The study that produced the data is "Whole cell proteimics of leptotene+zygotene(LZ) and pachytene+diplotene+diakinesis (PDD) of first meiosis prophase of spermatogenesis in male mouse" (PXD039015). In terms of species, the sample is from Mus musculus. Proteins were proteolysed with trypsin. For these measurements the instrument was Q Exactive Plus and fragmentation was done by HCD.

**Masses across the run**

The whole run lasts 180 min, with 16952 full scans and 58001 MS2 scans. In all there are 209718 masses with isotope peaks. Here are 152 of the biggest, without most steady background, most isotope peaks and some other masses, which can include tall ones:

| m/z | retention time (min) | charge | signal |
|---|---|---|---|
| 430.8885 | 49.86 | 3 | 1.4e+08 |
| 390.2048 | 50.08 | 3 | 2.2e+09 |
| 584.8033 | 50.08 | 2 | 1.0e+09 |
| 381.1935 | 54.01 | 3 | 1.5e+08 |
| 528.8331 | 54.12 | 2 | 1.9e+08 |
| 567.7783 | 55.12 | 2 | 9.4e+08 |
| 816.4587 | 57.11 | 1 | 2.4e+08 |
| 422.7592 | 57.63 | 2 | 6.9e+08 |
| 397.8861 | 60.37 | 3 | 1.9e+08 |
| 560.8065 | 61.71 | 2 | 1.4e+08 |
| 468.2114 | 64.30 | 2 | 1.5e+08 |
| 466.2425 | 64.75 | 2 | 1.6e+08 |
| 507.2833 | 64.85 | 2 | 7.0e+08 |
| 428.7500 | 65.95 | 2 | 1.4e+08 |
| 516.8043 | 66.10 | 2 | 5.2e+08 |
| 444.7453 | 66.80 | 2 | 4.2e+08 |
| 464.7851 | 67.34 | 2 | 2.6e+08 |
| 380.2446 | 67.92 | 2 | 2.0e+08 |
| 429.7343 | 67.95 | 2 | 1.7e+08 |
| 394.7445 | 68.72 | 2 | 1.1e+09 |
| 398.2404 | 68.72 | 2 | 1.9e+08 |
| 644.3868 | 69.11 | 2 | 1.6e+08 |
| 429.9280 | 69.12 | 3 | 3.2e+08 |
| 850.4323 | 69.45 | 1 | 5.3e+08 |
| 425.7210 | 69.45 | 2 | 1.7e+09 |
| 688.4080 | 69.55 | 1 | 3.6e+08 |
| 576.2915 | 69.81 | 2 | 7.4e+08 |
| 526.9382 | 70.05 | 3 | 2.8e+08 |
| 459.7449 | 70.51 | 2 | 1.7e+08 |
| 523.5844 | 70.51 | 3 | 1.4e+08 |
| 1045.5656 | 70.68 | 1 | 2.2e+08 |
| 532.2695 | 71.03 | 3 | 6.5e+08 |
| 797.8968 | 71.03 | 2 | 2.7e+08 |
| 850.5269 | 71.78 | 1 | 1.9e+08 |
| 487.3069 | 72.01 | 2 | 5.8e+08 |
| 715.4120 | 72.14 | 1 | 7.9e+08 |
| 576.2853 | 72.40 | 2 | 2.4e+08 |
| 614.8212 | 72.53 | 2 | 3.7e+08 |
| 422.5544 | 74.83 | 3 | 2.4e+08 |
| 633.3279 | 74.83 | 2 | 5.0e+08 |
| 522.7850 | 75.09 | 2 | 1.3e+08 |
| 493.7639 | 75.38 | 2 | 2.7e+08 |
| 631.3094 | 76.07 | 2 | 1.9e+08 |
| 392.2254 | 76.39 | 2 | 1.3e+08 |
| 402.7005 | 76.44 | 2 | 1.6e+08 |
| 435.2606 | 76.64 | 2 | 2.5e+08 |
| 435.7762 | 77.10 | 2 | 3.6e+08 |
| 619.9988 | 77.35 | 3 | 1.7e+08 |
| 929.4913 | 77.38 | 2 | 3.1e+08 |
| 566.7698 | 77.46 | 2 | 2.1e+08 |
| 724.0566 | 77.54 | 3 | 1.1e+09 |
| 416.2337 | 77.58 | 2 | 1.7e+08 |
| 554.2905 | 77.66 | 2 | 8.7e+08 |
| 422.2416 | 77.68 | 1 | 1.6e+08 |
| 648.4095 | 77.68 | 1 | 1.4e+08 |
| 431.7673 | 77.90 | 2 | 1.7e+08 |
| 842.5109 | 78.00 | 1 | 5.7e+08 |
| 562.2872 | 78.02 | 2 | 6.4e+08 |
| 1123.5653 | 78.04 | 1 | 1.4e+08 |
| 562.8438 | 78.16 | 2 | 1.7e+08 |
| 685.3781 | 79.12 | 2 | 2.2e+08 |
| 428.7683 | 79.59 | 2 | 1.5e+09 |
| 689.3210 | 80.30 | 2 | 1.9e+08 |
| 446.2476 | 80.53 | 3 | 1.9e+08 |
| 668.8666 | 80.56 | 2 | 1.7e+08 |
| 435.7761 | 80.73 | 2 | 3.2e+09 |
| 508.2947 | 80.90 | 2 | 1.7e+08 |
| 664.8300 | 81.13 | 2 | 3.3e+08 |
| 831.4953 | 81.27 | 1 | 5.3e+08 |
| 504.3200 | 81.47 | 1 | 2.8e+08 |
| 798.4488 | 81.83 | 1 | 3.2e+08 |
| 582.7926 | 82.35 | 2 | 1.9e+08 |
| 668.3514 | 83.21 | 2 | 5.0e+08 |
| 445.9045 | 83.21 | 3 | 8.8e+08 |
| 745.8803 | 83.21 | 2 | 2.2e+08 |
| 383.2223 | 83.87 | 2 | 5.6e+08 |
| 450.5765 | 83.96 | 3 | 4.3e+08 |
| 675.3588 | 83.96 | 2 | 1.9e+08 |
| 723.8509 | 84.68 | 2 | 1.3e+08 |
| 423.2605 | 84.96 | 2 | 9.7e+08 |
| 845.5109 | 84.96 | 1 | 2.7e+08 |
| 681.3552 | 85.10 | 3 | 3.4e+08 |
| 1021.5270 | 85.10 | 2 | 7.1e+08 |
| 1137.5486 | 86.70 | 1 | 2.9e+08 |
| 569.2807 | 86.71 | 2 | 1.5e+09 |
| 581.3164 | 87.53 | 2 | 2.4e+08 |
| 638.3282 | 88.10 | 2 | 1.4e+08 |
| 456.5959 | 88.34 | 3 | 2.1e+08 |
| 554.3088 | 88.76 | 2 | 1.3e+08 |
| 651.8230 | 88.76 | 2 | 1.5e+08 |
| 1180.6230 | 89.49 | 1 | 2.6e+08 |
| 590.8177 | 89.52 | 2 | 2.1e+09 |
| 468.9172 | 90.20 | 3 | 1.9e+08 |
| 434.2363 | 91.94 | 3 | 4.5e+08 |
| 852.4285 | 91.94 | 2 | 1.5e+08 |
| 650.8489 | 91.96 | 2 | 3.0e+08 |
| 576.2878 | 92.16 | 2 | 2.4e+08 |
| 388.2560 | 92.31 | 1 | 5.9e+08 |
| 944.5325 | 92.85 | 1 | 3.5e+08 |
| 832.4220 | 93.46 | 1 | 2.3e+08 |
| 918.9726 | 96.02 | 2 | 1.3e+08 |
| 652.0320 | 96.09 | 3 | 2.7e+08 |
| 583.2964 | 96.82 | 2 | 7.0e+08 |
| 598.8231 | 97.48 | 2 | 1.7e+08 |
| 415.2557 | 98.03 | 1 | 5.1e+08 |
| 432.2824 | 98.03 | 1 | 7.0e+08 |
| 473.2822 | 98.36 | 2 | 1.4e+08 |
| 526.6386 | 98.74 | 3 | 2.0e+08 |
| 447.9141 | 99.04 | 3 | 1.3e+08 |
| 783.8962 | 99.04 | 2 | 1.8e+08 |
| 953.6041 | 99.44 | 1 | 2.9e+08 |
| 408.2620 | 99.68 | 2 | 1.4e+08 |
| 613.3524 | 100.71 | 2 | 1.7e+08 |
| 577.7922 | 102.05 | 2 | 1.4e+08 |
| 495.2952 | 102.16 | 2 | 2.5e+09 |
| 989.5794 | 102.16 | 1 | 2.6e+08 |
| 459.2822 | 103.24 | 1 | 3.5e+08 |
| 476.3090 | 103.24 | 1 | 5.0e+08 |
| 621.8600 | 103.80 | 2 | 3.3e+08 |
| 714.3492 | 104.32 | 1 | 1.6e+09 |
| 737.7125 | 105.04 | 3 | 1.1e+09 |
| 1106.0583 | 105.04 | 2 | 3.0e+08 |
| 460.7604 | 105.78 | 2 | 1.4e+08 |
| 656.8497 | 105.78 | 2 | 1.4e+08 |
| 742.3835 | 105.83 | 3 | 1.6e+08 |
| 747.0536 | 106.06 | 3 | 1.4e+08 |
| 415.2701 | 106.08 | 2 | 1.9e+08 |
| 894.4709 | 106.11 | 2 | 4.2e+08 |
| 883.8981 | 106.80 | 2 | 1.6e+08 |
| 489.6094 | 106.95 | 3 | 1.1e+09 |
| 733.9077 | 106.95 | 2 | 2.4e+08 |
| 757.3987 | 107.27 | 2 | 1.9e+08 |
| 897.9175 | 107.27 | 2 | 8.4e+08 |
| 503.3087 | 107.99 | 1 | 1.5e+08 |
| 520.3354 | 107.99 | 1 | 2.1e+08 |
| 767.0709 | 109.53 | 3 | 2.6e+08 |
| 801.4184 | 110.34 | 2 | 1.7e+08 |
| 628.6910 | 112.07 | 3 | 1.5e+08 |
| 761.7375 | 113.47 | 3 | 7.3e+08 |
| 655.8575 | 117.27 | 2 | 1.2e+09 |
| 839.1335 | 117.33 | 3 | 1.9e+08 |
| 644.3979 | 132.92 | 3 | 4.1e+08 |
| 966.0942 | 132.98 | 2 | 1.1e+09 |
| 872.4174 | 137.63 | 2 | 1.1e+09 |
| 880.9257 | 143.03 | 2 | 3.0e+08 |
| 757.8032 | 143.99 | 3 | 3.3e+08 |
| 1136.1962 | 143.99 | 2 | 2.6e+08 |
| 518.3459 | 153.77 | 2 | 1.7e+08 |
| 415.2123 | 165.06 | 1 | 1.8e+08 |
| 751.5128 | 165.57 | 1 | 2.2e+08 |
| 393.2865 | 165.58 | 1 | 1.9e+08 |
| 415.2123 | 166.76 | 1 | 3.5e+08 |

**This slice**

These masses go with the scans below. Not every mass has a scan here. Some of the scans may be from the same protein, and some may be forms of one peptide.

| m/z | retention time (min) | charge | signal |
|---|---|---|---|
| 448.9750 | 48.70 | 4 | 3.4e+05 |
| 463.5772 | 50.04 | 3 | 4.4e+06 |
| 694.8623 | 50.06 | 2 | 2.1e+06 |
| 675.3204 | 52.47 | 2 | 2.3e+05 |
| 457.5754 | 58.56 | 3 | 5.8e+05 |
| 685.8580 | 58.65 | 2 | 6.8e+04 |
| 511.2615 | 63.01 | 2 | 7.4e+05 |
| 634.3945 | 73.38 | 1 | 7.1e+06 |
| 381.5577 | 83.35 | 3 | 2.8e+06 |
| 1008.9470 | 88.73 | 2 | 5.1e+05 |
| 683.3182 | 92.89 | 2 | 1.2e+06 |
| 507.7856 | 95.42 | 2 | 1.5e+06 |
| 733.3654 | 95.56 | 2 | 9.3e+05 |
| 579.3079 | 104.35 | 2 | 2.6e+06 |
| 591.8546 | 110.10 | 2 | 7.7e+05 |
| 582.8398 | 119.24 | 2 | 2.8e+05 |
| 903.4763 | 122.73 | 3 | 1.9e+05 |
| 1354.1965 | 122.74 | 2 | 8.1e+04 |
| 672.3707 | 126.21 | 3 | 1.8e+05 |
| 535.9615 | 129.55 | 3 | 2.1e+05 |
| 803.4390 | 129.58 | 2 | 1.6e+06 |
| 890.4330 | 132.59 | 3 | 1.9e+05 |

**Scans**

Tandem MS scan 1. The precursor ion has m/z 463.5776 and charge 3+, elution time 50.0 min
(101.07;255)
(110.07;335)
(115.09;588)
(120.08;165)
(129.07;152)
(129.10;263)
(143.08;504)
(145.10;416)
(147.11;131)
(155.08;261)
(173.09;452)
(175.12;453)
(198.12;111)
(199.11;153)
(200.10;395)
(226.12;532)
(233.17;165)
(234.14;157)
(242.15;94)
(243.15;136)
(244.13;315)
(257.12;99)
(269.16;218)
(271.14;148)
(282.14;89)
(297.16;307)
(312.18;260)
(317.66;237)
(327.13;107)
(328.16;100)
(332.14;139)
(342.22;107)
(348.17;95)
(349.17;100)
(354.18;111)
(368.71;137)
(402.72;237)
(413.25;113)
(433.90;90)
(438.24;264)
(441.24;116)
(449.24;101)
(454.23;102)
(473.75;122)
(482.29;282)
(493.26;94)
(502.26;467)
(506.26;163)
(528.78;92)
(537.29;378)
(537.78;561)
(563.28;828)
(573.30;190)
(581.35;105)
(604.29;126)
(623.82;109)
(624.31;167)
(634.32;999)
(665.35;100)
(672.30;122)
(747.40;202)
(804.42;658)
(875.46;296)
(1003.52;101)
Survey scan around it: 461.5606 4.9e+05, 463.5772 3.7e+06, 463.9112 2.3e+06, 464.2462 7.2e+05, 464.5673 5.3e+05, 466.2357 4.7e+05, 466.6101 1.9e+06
Rank 1: AATAAGAAGLAGGHHR
P(correct): 0.99
Ion assignments: y1 at 175.12; y2 at 312.18; y3 at 449.24; y4 at 506.26; y5 at 563.28; y5++ at 282.14; y6 at 634.32; y6++ at 317.66; y7 at 747.40; y8 at 804.42; y8++ at 402.72; y9 at 875.46; y9++ at 438.24; y10++ at 473.75; y11 at 1003.52; y11++ at 502.26; y12++ at 537.78; y13++ at 573.30; y14++ at 623.82; b2 at 143.08; b3 at 244.13; b3-H2O at 226.12; b4-H2O at 297.16; b9-H2O at 624.31; a2 at 115.09; AG-CO internal at 101.07; AG internal at 129.07; AT-CO internal at 145.10; AT-H2O internal at 155.08; AT internal at 173.09; AAG internal at 200.10; AGL internal at 242.15; GAAG internal at 257.12; AAGA internal at 271.14; Imm-H at 110.07

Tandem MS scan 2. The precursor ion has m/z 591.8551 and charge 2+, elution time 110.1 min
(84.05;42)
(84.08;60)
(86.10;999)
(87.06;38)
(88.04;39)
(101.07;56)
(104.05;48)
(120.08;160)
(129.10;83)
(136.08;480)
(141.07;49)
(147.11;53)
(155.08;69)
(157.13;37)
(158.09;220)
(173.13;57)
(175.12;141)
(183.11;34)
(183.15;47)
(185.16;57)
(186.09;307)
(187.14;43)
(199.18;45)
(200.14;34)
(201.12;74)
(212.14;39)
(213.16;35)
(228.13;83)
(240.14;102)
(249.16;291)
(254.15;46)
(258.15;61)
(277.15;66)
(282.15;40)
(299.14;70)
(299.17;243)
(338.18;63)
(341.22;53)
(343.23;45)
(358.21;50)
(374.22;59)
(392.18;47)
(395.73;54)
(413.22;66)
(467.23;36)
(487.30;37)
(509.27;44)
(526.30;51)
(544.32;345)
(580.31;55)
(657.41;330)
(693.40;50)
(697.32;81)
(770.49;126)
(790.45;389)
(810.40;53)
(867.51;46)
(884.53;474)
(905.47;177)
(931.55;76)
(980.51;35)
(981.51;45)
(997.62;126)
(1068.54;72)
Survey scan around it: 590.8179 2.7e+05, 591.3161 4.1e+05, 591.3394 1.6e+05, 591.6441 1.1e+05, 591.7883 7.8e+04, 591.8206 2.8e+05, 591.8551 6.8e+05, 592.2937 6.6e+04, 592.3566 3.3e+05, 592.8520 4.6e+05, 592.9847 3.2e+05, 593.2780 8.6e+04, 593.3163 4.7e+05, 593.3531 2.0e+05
Rank 1: NAINLLGLAQR
P(correct): 0.99
Ion assignments: y1 at 175.12; y3 at 374.22; y4 at 487.30; y5 at 544.32; y6 at 657.41; y7 at 770.49; y8 at 884.53; y9 at 997.62; b2 at 186.09; b3 at 299.17; b4 at 413.22; b5 at 526.30; y8-NH3 at 867.51; b3-NH3 at 282.15; b5-NH3 at 509.27; a1 at 87.06; a2 at 158.09; IN-CO internal at 200.14; IN internal at 228.13; INL internal at 341.22; Imm-Q-NH3 at 84.05; Imm-L/I at 86.10; Imm-Q at 101.07

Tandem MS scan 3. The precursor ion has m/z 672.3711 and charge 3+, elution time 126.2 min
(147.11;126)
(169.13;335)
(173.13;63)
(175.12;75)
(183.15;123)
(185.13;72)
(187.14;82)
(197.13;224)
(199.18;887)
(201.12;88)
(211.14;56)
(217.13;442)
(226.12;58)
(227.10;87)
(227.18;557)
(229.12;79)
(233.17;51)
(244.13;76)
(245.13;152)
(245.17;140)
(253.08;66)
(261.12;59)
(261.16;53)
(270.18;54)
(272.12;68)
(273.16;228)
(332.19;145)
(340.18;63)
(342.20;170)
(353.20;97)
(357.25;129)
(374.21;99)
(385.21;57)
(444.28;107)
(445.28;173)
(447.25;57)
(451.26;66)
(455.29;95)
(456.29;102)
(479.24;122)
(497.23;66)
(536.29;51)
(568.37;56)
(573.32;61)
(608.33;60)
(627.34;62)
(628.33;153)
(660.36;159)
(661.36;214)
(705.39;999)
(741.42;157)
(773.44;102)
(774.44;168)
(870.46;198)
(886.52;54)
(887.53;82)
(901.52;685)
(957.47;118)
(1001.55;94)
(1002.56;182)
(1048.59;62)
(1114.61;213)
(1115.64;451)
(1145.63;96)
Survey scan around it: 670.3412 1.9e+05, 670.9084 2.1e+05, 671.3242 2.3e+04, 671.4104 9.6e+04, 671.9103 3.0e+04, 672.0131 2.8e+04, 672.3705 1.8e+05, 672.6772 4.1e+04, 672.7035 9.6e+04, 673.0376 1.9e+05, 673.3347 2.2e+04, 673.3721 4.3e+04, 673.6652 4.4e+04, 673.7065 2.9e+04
Rank 1: DKDGVLIEPFPVPYLGQK
P(correct): 0.99
Ion assignments: y1 at 147.11; y3 at 332.19; y4 at 445.28; y6 at 705.39; y6++ at 353.20; y8 at 901.52; y8++ at 451.26; y10 at 1145.63; y10++ at 573.32; b2 at 244.13; b6 at 628.33; b7 at 741.42; b8 at 870.46; b2-H2O at 226.12; b2-NH3 at 227.10; GVL internal at 270.18; DGV internal at 272.12; PYL internal at 374.21; DGVL internal at 385.21; VLIE internal at 455.29

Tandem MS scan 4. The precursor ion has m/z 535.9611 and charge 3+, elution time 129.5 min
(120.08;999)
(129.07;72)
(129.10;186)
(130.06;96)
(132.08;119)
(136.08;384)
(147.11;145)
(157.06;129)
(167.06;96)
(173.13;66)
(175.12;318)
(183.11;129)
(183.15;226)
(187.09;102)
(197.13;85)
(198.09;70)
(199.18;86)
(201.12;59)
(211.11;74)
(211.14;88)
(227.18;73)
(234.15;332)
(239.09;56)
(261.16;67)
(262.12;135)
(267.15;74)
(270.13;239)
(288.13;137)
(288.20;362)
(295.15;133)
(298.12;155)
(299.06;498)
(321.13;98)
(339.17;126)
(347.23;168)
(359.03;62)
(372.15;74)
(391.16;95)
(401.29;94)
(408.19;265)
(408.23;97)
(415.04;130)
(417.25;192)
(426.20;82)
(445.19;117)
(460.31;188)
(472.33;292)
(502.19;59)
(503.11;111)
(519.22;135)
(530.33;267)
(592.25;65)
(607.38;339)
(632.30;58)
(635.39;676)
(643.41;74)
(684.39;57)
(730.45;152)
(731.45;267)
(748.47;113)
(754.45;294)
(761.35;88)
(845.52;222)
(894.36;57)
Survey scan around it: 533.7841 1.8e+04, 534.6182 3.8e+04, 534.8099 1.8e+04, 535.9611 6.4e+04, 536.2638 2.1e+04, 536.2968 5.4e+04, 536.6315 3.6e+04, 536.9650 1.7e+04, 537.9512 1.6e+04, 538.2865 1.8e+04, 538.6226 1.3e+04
Rank 1: FNEQIEPIYALLR
P(correct): 0.99
Ion assignments: y1 at 175.12; y2 at 288.20; y3 at 401.29; y4 at 472.33; y5 at 635.39; y6 at 748.47; y7 at 845.52; b2 at 262.12; b3 at 391.16; b4 at 519.22; b5 at 632.30; b6 at 761.35; y6-NH3 at 731.45; b4-NH3 at 502.19; NEQ internal at 372.15; Imm-F at 120.08; Imm-Y at 136.08
Probably co-isolated: EWFFLISK (2+), giving y1 at 147.11; y2 at 234.15; y3 at 347.23; y4 at 460.31; y5 at 607.38; y6 at 754.45

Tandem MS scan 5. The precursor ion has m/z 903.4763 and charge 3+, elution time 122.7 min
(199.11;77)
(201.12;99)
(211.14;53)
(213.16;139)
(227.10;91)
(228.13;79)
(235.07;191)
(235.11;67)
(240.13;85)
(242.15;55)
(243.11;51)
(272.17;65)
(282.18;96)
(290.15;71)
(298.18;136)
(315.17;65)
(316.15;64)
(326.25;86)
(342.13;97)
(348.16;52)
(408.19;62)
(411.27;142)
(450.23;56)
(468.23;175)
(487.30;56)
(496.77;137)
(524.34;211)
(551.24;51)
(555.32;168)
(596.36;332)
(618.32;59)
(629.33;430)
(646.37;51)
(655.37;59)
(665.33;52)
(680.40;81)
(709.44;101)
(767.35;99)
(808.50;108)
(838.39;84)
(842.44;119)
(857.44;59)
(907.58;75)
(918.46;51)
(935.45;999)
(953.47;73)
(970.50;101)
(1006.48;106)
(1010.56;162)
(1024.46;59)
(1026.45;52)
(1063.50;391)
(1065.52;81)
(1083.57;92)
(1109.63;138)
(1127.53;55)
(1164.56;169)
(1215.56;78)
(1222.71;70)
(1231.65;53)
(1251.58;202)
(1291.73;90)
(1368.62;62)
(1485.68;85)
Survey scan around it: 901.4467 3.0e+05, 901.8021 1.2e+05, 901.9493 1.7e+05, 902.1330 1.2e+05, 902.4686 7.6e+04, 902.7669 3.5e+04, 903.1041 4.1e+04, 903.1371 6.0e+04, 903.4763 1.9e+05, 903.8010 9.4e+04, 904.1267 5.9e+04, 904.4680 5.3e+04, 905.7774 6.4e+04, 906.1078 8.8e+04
Rank 1: TPVLISSPSQVLSFSTGAPASTETSSR via the M+1 peak
P(correct): 0.90
Ion assignments: y4 at 450.23; y7 at 767.35; y8 at 838.39; y9 at 935.45; y9++ at 468.23; y10 at 1006.48; y11 at 1063.50; y12 at 1164.56; y13 at 1251.58; y15 at 1485.68; b2 at 199.11; b3 at 298.18; b4 at 411.27; b5 at 524.34; b10 at 1010.56; b11 at 1109.63; b12 at 1222.71; b7-H2O at 680.40; b13-H2O at 1291.73; IS internal at 201.12; VL internal at 213.16; QV internal at 228.13; SF internal at 235.11; APA internal at 240.13; SQV internal at 315.17; VLI internal at 326.25

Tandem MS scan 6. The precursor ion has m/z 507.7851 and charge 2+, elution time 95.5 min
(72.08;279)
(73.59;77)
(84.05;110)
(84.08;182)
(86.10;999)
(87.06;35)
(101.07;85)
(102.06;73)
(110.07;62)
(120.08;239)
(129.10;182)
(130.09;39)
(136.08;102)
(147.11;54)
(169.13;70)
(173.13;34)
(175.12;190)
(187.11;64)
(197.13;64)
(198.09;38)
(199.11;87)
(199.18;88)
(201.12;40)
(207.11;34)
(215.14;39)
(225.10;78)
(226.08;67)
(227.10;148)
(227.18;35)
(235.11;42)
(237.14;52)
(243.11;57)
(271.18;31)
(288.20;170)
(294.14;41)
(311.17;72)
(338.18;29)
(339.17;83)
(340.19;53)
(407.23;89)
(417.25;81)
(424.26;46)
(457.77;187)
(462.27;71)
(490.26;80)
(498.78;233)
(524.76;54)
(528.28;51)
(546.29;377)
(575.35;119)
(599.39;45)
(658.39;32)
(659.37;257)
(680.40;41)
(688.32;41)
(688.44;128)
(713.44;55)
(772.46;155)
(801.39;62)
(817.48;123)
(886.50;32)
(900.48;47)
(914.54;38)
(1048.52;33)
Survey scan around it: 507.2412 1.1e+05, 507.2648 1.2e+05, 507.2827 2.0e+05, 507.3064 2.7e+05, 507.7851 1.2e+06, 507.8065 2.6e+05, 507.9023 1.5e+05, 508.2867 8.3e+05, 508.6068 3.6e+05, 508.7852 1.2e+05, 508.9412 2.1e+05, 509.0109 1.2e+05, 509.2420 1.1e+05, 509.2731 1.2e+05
Rank 1: QNLIEELR
P(correct): 0.99
Ion assignments: y1 at 175.12; y2 at 288.20; y3 at 417.25; y4 at 546.29; y5 at 659.37; y6 at 772.46; y7 at 886.50; b2 at 243.11; y2-NH3 at 271.18; y4-H2O at 528.28; b2-H2O at 225.10; b2-NH3 at 226.08; b3-H2O at 338.18; b3-NH3 at 339.17; a1 at 101.07; prec-H2O++ at 498.78; LI-CO internal at 199.18; LI internal at 227.18; Imm-E-H2O at 84.05; Imm-L/I at 86.10; Imm-N at 87.06; Imm-E at 102.06

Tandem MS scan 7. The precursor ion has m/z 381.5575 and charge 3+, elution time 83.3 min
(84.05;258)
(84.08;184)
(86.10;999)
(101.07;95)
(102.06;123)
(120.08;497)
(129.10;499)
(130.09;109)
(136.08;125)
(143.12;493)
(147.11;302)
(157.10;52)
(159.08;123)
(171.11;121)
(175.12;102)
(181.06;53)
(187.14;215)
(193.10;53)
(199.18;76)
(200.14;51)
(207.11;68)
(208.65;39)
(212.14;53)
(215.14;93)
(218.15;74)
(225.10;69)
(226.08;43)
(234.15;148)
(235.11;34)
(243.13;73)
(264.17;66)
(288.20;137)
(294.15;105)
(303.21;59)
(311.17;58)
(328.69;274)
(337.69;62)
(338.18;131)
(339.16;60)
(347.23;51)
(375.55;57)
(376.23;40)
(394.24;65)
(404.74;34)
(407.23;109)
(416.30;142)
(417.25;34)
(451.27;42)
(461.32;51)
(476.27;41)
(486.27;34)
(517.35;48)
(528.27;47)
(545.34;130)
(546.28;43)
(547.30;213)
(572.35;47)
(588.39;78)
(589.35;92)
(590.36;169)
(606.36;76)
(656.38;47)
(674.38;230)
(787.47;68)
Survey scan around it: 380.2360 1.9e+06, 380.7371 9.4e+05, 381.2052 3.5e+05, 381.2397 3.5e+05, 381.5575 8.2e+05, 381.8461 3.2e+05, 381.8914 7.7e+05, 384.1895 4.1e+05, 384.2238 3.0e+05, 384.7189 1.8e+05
Compared with scan 6, this peptide measures about 128.10 Da heavier. Shifted by that mass: that scan's y1 to 303.21 (y2 here), y2 to 416.30 (y3 here), y3 to 545.34 (y4 here), y4 to 674.38 (y5 here), y5 to 787.47 (y6 here).
Rank 1: QNLIEELRK
P(correct): 0.99
Ion assignments: y1 at 147.11; y2 at 303.21; y3 at 416.30; y3++ at 208.65; y4 at 545.34; y5 at 674.38; y5++ at 337.69; y6 at 787.47; y6++ at 394.24; y1-H2O at 129.10; y1-NH3 at 130.09; y3-NH3++ at 200.14; y4-H2O++ at 264.17; y5-H2O at 656.38; y5-H2O++ at 328.69; b2-H2O at 225.10; b2-NH3 at 226.08; b3-H2O at 338.18; b3-NH3 at 339.16; a1 at 101.07; prec-H2O+++ at 375.55; Imm-E-H2O at 84.05; Imm-K-NH3 at 84.08; Imm-L/I at 86.10; Imm-E at 102.06

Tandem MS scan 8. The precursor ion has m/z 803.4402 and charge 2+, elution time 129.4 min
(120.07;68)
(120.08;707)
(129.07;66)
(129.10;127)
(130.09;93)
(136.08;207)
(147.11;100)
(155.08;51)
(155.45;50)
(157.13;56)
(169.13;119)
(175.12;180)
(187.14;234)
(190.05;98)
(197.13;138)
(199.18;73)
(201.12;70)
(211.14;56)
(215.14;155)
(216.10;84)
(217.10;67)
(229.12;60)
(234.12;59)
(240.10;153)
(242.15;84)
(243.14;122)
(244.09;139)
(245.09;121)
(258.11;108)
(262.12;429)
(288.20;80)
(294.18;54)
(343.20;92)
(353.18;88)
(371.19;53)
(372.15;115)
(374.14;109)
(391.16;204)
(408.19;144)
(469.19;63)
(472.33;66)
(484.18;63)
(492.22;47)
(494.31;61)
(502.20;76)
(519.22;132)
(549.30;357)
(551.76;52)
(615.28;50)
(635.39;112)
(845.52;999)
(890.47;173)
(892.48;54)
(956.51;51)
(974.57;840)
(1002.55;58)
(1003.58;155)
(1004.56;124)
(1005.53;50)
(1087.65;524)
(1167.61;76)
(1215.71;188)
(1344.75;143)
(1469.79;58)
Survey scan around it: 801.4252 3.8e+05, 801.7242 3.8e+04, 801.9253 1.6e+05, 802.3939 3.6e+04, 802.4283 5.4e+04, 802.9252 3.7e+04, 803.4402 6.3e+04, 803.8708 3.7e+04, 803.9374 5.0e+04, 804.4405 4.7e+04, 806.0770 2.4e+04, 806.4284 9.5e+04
The same neutral mass as scan 4, at another charge and at about the same time. Shared peaks include that scan's b2, b3, b4, y1, y2, y4, y5 and y7.
Rank 1: FNEQIEPIYALLR
P(correct): 0.99
Ion assignments: y1 at 175.12; y2 at 288.20; y4 at 472.33; y5 at 635.39; y7 at 845.52; y8 at 974.57; y9 at 1087.65; y10 at 1215.71; y11 at 1344.75; b2 at 262.12; b3 at 391.16; b4 at 519.22; b2-NH3 at 245.09; b3-NH3 at 374.14; b5-NH3 at 615.28; a2 at 234.12; PI internal at 211.14; IE-CO internal at 215.14; NE-CO internal at 216.10; EQ-H2O internal at 240.10; QI internal at 242.15; IE internal at 243.14; NE internal at 244.09; EQ internal at 258.11; EQI-H2O internal at 353.18; EQI internal at 371.19; NEQ internal at 372.15; Imm-F at 120.08; Imm-Y at 136.08

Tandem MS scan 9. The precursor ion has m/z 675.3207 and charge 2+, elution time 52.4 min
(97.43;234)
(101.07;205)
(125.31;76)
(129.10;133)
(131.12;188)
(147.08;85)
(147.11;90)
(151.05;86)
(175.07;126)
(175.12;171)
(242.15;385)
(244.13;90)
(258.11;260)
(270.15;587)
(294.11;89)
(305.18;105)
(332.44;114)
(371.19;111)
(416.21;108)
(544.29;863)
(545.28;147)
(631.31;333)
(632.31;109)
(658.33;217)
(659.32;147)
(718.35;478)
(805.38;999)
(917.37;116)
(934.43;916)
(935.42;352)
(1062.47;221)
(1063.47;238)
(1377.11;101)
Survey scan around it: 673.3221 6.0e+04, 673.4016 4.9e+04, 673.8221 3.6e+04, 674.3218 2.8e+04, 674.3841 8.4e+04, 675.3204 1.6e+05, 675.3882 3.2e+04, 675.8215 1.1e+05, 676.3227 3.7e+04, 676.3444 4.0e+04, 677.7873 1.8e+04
Rank 1: SSLQESSSPGQSR
P(correct): 0.99
Ion assignments: y1 at 175.12; y5 at 544.29; y6 at 631.31; y7 at 718.35; y8 at 805.38; y9 at 934.43; y10 at 1062.47; b2 at 175.07; b4 at 416.21; b3-H2O at 270.15; a2 at 147.08; LQ internal at 242.15; QE internal at 258.11; LQE internal at 371.19; Imm-Q at 101.07; y10 M+1 at 1063.47

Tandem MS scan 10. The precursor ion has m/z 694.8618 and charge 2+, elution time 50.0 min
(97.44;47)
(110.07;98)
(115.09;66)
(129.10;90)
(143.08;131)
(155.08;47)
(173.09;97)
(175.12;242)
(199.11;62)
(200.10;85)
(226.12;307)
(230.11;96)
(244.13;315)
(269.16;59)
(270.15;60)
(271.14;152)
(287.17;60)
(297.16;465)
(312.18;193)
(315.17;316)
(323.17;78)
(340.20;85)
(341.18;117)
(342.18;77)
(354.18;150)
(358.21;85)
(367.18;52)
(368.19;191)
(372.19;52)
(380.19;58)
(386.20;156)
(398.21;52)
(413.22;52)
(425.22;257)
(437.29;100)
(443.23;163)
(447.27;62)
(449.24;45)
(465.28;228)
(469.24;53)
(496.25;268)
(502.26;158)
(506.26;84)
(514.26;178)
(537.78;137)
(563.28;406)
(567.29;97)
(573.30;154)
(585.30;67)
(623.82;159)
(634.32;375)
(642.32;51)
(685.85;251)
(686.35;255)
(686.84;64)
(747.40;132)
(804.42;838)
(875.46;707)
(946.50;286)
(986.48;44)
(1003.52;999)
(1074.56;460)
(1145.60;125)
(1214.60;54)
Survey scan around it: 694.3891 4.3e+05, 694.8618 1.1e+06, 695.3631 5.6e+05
Same neutral mass as scan 1, at another charge and at about the same time. The peaks in common include that scan's y7, y8, y9, y11, y11++, y12++, y13++ and y14++.
Rank 1: AATAAGAAGLAGGHHR
P(correct): 0.99
Ion assignments: y1 at 175.12; y2 at 312.18; y3 at 449.24; y4 at 506.26; y5 at 563.28; y6 at 634.32; y7 at 747.40; y8 at 804.42; y9 at 875.46; y10 at 946.50; y11 at 1003.52; y11++ at 502.26; y12 at 1074.56; y12++ at 537.78; y13 at 1145.60; y13++ at 573.30; y14++ at 623.82; b2 at 143.08; b3 at 244.13; b4 at 315.17; b5 at 386.20; b6 at 443.23; b7 at 514.26; b8 at 585.30; b9 at 642.32; b15 at 1214.60; b3-H2O at 226.12; b4-H2O at 297.16; b5-H2O at 368.19; b6-H2O at 425.22; b7-H2O at 496.25; b8-H2O at 567.29; a2 at 115.09; a4 at 287.17; a5 at 358.21; prec-NH3++ at 686.35; AT-H2O internal at 155.08; AT internal at 173.09; AAG internal at 200.10; AAGA internal at 271.14; Imm-H at 110.07

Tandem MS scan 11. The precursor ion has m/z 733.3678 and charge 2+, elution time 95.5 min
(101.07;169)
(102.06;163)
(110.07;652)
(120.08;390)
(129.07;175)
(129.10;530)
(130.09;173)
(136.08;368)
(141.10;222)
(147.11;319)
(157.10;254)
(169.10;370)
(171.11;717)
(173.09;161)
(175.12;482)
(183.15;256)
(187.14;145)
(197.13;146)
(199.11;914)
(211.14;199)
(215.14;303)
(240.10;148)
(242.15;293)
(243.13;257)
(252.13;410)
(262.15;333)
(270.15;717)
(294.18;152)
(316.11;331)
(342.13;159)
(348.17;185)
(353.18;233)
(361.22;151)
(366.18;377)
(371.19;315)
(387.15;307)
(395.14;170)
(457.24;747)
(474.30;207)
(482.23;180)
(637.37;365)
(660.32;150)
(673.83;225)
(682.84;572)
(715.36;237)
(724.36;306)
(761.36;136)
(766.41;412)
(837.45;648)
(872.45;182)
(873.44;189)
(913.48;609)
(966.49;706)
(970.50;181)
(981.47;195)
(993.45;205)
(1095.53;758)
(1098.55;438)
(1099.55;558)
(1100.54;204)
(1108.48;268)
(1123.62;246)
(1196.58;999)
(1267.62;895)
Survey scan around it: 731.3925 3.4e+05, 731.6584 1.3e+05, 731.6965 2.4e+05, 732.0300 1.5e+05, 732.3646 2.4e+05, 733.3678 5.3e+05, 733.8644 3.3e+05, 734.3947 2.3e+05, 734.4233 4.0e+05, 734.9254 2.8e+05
Rank 1: TPATEEAEYLVSR
P(correct): 0.99
Ion assignments: y1 at 175.12; y2 at 262.15; y3 at 361.22; y4 at 474.30; y5 at 637.37; y6 at 766.41; y7 at 837.45; y8 at 966.49; y9 at 1095.53; y10 at 1196.58; y11 at 1267.62; y12++ at 682.84; b2 at 199.11; b3 at 270.15; b4 at 371.19; y12-H2O++ at 673.83; b3-H2O at 252.13; b4-H2O at 353.18; b5-H2O at 482.23; a2 at 171.11; a3 at 242.15; prec-H2O++ at 724.36; PA-CO internal at 141.10; PA internal at 169.10; AT internal at 173.09; Imm-E at 102.06; Imm-Y at 136.08

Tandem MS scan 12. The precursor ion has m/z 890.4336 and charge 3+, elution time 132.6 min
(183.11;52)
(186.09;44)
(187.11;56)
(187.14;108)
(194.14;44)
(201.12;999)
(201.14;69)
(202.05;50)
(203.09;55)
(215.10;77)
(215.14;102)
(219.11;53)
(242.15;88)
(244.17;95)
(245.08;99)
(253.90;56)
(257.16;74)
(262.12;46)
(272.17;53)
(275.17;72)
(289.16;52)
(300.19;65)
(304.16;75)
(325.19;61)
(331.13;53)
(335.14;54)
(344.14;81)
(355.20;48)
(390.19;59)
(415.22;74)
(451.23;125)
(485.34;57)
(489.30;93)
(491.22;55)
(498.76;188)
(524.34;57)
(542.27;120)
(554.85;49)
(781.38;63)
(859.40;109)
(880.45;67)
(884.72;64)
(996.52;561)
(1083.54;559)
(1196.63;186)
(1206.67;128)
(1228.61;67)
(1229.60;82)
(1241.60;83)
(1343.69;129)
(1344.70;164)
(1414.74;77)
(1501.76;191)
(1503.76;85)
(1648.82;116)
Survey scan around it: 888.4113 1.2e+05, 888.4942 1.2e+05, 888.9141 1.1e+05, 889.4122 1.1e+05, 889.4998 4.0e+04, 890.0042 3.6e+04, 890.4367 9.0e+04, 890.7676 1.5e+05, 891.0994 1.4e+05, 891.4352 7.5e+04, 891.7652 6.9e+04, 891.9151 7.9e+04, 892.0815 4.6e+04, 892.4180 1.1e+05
Rank 1: TVVDESENFFSAFLSPSDAHTIQK
P(correct): 0.99
Ion assignments: y2 at 275.17; y4 at 489.30; y9 at 996.52; y9++ at 498.76; y10 at 1083.54; y10++ at 542.27; y11 at 1196.63; y12 at 1343.69; y13 at 1414.74; y14 at 1501.76; y15 at 1648.82; b2 at 201.12; b3 at 300.19; b4 at 415.22; y2-H2O at 257.16; b2-H2O at 183.11; VD-CO internal at 187.11; TI-CO internal at 187.14; VD internal at 215.10; TI internal at 215.14; AF internal at 219.11; IQ internal at 242.15; DE internal at 245.08; NF internal at 262.12; SEN internal at 331.13; VDE internal at 344.14; y12 M+1 at 1344.70

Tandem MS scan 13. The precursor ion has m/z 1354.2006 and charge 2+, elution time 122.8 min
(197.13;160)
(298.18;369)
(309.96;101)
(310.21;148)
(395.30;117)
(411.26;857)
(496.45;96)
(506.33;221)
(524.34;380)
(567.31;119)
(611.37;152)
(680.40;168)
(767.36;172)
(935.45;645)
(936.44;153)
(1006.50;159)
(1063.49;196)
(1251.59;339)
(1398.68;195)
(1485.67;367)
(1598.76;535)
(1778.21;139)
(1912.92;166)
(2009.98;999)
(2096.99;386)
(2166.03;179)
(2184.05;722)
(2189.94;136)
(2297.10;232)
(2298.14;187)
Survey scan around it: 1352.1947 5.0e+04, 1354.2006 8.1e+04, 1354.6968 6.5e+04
Rank 1: TPVLISSPSQVLSFSTGAPASTETSSR
P(correct): 0.99
Ion assignments: y7 at 767.36; y9 at 935.45; y10 at 1006.50; y11 at 1063.49; y13 at 1251.59; y15 at 1485.67; y16 at 1598.76; y19 at 1912.92; y20 at 2009.98; y21 at 2096.99; y22 at 2184.05; y23 at 2297.10; b3 at 298.18; b4 at 411.26; b5 at 524.34; b6 at 611.37; y22-H2O at 2166.03; b5-H2O at 506.33; b7-H2O at 680.40; PV internal at 197.13; PVL internal at 310.21

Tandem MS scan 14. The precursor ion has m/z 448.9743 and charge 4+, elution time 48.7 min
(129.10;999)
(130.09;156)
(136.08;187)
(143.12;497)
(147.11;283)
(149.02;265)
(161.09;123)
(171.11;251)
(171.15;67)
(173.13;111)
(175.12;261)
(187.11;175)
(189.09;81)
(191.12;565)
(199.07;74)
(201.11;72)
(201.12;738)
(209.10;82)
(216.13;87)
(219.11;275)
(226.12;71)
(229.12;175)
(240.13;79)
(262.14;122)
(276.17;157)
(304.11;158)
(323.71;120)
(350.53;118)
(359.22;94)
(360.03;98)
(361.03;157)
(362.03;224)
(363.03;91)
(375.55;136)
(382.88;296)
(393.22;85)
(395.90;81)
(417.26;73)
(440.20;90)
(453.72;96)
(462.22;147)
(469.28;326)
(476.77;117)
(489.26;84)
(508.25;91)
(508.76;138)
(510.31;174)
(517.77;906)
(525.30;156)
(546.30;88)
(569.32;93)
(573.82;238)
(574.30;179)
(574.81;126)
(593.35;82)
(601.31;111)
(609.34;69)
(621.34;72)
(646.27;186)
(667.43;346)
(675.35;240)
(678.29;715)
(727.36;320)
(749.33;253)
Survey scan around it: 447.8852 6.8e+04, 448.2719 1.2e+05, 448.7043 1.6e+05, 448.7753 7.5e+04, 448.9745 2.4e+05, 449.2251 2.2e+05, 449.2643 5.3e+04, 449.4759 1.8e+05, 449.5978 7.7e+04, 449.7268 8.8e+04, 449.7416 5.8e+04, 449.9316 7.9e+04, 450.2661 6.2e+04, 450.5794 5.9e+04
Rank 1: TSDVNEIGSSKEENRK
P(correct): 0.99
Ion assignments: y1 at 147.11; y3 at 417.26; y4 at 546.30; y5 at 675.35; y8++ at 489.26; y9++ at 517.77; y10++ at 574.30; b2 at 189.09; b3 at 304.11; b6 at 646.27; y1-H2O at 129.10; y1-NH3 at 130.09; y6-H2O++ at 393.22; y9-H2O++ at 508.76; a2 at 161.09

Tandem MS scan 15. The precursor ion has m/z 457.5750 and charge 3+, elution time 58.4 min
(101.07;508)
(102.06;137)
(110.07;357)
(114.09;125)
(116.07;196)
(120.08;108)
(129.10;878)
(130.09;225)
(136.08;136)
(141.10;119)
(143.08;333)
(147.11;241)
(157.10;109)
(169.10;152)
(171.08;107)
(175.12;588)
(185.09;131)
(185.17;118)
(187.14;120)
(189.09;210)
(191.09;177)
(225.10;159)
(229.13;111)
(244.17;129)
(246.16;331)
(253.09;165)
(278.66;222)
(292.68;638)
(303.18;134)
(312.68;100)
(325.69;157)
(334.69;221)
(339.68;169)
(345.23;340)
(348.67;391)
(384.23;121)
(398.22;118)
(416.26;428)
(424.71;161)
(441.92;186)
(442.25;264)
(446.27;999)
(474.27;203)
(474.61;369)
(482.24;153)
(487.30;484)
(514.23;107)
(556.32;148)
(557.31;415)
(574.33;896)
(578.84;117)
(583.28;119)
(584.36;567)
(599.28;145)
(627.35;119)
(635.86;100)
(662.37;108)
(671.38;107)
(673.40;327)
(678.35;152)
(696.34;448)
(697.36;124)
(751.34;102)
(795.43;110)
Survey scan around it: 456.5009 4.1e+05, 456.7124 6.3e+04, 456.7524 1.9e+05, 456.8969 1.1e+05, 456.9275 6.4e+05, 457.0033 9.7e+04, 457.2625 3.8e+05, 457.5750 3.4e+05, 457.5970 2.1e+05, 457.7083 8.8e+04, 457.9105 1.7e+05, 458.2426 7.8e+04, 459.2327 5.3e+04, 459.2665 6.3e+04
Rank 1: TTSHSVSSPALQR
P(correct): 0.99
Ion assignments: y1 at 175.12; y2 at 303.18; y3 at 416.26; y4 at 487.30; y5 at 584.36; y5++ at 292.68; y6 at 671.38; b5 at 514.23; b2-H2O at 185.09; Imm-Q at 101.07; Imm-H at 110.07
Probably co-isolated: TKDHTLVQTVAR (3+), giving y2 at 246.16; y3 at 345.23; y4 at 446.27; b4 at 482.24; y5 at 574.33; y6 at 673.40; b7 at 795.43

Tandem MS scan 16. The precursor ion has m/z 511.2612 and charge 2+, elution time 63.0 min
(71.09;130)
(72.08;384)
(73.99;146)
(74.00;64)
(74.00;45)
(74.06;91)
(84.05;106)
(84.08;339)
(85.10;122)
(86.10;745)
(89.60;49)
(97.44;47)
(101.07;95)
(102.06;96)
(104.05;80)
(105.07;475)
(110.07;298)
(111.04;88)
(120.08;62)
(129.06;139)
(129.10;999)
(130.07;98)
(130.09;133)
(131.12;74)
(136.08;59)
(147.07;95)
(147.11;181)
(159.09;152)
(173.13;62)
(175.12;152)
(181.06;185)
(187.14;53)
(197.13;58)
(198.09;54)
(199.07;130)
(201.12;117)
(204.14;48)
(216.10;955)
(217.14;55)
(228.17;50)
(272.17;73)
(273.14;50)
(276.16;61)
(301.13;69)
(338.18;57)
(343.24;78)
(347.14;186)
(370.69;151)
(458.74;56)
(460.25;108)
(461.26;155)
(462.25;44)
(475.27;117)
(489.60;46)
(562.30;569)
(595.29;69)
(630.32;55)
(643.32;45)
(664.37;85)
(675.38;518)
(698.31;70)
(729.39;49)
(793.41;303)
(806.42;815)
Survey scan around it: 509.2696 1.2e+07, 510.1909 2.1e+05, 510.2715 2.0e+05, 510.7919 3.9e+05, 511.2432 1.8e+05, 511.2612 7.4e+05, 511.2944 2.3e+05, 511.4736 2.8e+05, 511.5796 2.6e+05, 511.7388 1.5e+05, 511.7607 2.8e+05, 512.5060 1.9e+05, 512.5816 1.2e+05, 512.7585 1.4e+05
Rank 1: SQMLSAQTR
P(correct): 0.99
Ion assignments: y1 at 175.12; y4 at 475.27; y5 at 562.30; y6 at 675.38; y7 at 806.42; b2 at 216.10; b3 at 347.14; y5-NH3++ at 273.14; y8-H2O++ at 458.74; b2-H2O at 198.09; b2-NH3 at 199.07; LS-CO internal at 173.13; LS internal at 201.12; Imm-T at 74.06; Imm-Q-NH3 at 84.05; Imm-L/I at 86.10; Imm-Q at 101.07; Imm-M at 104.05

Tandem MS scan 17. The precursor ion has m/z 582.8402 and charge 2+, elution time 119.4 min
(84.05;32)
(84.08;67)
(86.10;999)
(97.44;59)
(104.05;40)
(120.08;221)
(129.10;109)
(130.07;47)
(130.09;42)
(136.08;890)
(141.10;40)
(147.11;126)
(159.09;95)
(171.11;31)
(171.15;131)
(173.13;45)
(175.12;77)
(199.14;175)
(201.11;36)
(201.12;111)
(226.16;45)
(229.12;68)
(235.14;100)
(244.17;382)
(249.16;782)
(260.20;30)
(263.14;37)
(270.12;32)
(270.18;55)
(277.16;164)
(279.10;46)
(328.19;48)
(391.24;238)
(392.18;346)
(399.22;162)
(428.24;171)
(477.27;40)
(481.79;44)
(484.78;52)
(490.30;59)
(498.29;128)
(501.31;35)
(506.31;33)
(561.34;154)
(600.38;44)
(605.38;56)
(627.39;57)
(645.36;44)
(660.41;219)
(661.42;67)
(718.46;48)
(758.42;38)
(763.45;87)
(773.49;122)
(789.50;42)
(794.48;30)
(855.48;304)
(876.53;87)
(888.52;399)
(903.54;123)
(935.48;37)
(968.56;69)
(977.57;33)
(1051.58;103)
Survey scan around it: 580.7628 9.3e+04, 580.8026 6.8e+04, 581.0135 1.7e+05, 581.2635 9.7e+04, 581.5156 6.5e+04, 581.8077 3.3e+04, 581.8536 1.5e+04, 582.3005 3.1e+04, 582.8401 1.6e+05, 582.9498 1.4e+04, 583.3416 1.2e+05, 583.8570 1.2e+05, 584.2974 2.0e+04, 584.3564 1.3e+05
Rank 1: LYDIVAVFPK
P(correct): 0.99
Ion assignments: y1 at 147.11; y2 at 244.17; y3 at 391.24; y4 at 490.30; y5 at 561.34; y6 at 660.41; y7 at 773.49; y8 at 888.52; y9 at 1051.58; b2 at 277.16; b3 at 392.18; y1-H2O at 129.10; y1-NH3 at 130.09; y2-H2O at 226.16; a2 at 249.16; VA internal at 171.11; DI-CO internal at 201.12; DI internal at 229.12; VAV internal at 270.18; YD internal at 279.10; DIV internal at 328.19; DIVA internal at 399.22; Imm-K-NH3 at 84.08; Imm-L/I at 86.10; Imm-F at 120.08; Imm-Y at 136.08

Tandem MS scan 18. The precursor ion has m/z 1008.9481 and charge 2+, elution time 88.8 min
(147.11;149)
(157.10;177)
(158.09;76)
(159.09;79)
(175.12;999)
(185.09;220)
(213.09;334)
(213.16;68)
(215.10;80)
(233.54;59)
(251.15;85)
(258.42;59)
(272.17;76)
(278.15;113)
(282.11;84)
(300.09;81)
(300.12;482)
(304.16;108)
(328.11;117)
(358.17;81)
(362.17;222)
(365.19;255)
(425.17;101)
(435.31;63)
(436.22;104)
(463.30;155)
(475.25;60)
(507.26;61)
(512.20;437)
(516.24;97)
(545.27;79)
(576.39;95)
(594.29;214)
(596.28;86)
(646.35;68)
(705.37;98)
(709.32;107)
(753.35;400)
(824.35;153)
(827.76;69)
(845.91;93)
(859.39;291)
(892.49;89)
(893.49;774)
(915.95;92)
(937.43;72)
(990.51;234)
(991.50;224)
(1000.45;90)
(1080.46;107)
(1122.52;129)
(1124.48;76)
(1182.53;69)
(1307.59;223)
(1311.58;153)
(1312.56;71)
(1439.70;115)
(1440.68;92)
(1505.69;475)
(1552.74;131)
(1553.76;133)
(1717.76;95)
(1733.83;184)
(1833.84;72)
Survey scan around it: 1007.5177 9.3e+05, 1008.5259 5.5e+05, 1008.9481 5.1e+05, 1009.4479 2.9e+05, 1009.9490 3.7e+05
Rank 1: SPDPDPTGQNALDDSAASMK
P(correct): 0.99
Ion assignments: y1 at 147.11; y2 at 278.15; y3 at 365.19; y4 at 436.22; y5 at 507.26; y6 at 594.29; y7 at 709.32; y8 at 824.35; y9 at 937.43; y11 at 1122.52; y13 at 1307.59; y15 at 1505.69; y15++ at 753.35; y17 at 1717.76; y17++ at 859.39; b2 at 185.09; b3 at 300.12; b5 at 512.20; b11 at 1080.46; b3-H2O at 282.11; a2 at 157.10; PD internal at 213.09; DPD internal at 328.11; PDPD internal at 425.17

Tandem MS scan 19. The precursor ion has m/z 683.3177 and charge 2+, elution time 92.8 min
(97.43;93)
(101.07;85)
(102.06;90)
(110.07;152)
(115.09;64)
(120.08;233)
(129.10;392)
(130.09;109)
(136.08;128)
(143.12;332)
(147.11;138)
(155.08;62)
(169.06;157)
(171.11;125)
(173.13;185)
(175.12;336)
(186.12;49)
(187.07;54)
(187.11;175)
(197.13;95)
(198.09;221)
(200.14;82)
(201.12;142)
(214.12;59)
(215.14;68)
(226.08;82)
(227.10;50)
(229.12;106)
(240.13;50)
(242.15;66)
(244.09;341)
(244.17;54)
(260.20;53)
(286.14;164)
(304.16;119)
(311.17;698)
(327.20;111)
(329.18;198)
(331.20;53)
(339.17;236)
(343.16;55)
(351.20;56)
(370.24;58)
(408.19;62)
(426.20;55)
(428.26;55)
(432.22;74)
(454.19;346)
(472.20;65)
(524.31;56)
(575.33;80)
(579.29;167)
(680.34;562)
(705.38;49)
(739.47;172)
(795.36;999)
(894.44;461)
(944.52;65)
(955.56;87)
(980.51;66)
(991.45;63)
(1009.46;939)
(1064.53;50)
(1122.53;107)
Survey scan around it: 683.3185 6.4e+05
Rank 1: EGGIDVDTFQER
P(correct): 0.99
Ion assignments: y1 at 175.12; y2 at 304.16; y3 at 432.22; y4 at 579.29; y5 at 680.34; y6 at 795.36; y7 at 894.44; y8 at 1009.46; b2 at 187.07; b3 at 244.09; b5 at 472.20; y8-H2O at 991.45; b2-H2O at 169.06; b3-H2O at 226.08; b4-H2O at 339.17; b5-H2O at 454.19; a1 at 102.06; GI-CO internal at 143.12; GI internal at 171.11; ID-CO internal at 201.12; ID internal at 229.12; GID internal at 286.14; GGID internal at 343.16; Imm-Q at 101.07; Imm-F at 120.08

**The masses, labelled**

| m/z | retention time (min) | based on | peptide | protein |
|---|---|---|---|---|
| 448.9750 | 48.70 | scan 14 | TSDVNEIGSSKEENRK | Aftph |
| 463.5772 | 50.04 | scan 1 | AATAAGAAGLAGGHHR | Gtf2e1 |
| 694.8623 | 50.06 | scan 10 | AATAAGAAGLAGGHHR | Gtf2e1 |
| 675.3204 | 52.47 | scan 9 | SSLQESSSPGQSR | Tmf1 |
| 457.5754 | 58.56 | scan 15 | TTSHSVSSPALQR | Predicted gene, 61616 (A0ABA7IXC9) |
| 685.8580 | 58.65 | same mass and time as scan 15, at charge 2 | TTSHSVSSPALQR | Predicted gene, 61616 (A0ABA7IXC9) |
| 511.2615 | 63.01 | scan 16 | SQMLSAQTR | Predicted gene, 61616 (A0ABA7IXC9) |
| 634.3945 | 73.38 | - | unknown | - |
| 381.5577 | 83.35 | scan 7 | QNLIEELRK | Mrto4 |
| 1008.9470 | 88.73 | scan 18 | SPDPDPTGQNALDDSAASMK | Aftph |
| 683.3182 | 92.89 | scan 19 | EGGIDVDTFQER | Gtf2e1 |
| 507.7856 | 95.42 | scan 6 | QNLIEELR | Mrto4 |
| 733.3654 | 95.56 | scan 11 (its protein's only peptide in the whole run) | TPATEEAEYLVSR | Phykpl (rests on one peptide) |
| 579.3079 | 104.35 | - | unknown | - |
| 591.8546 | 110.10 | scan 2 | NAINLLGLAQR | Predicted gene, 61616 (A0ABA7IXC9) |
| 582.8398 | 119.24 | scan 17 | LYDIVAVFPK | Rpp30 |
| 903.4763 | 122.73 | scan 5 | TPVLISSPSQVLSFSTGAPASTETSSR via the M+1 peak | Predicted gene, 61616 (A0ABA7IXC9) |
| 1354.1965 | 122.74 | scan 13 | TPVLISSPSQVLSFSTGAPASTETSSR | Predicted gene, 61616 (A0ABA7IXC9) |
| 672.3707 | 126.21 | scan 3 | DKDGVLIEPFPVPYLGQK | Predicted gene, 61616 (A0ABA7IXC9) |
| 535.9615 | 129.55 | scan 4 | FNEQIEPIYALLR | Gtf2e1 |
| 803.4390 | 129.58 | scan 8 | FNEQIEPIYALLR | Gtf2e1 |
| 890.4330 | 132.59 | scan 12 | TVVDESENFFSAFLSPSDAHTIQK | Tmf1 |

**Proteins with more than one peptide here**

- Scans 1, 4, 8, 10 and 19: 3 peptides of General transcription factor IIE subunit 1 (Gtf2e1, Q9D0D5). These scans cover residues 180-192, 221-236 and 297-308 of its 440 residues.
- Scans 2, 3, 5, 13, 15 and 16: 5 peptides of Predicted gene, 61616 (Gm61616, A0ABA7IXC9). These scans cover residues 93-110, 472-484, 571-608 and 615-623 of its 965 residues.
- Scans 6 and 7: 2 peptides of mRNA turnover protein 4 homolog (Mrto4, Q9D0I8). These scans cover residues 24-32 of its 239 residues.
- Scans 9 and 12: 2 peptides of TATA element modulatory factor (Tmf1, B9EKI3). These scans cover residues 88-111 and 131-143 of its 1091 residues.
- Scans 14 and 18: 2 peptides of Aftiphilin (Aftph, Q80WT5). These scans cover residues 374-389 and 395-414 of its 931 residues.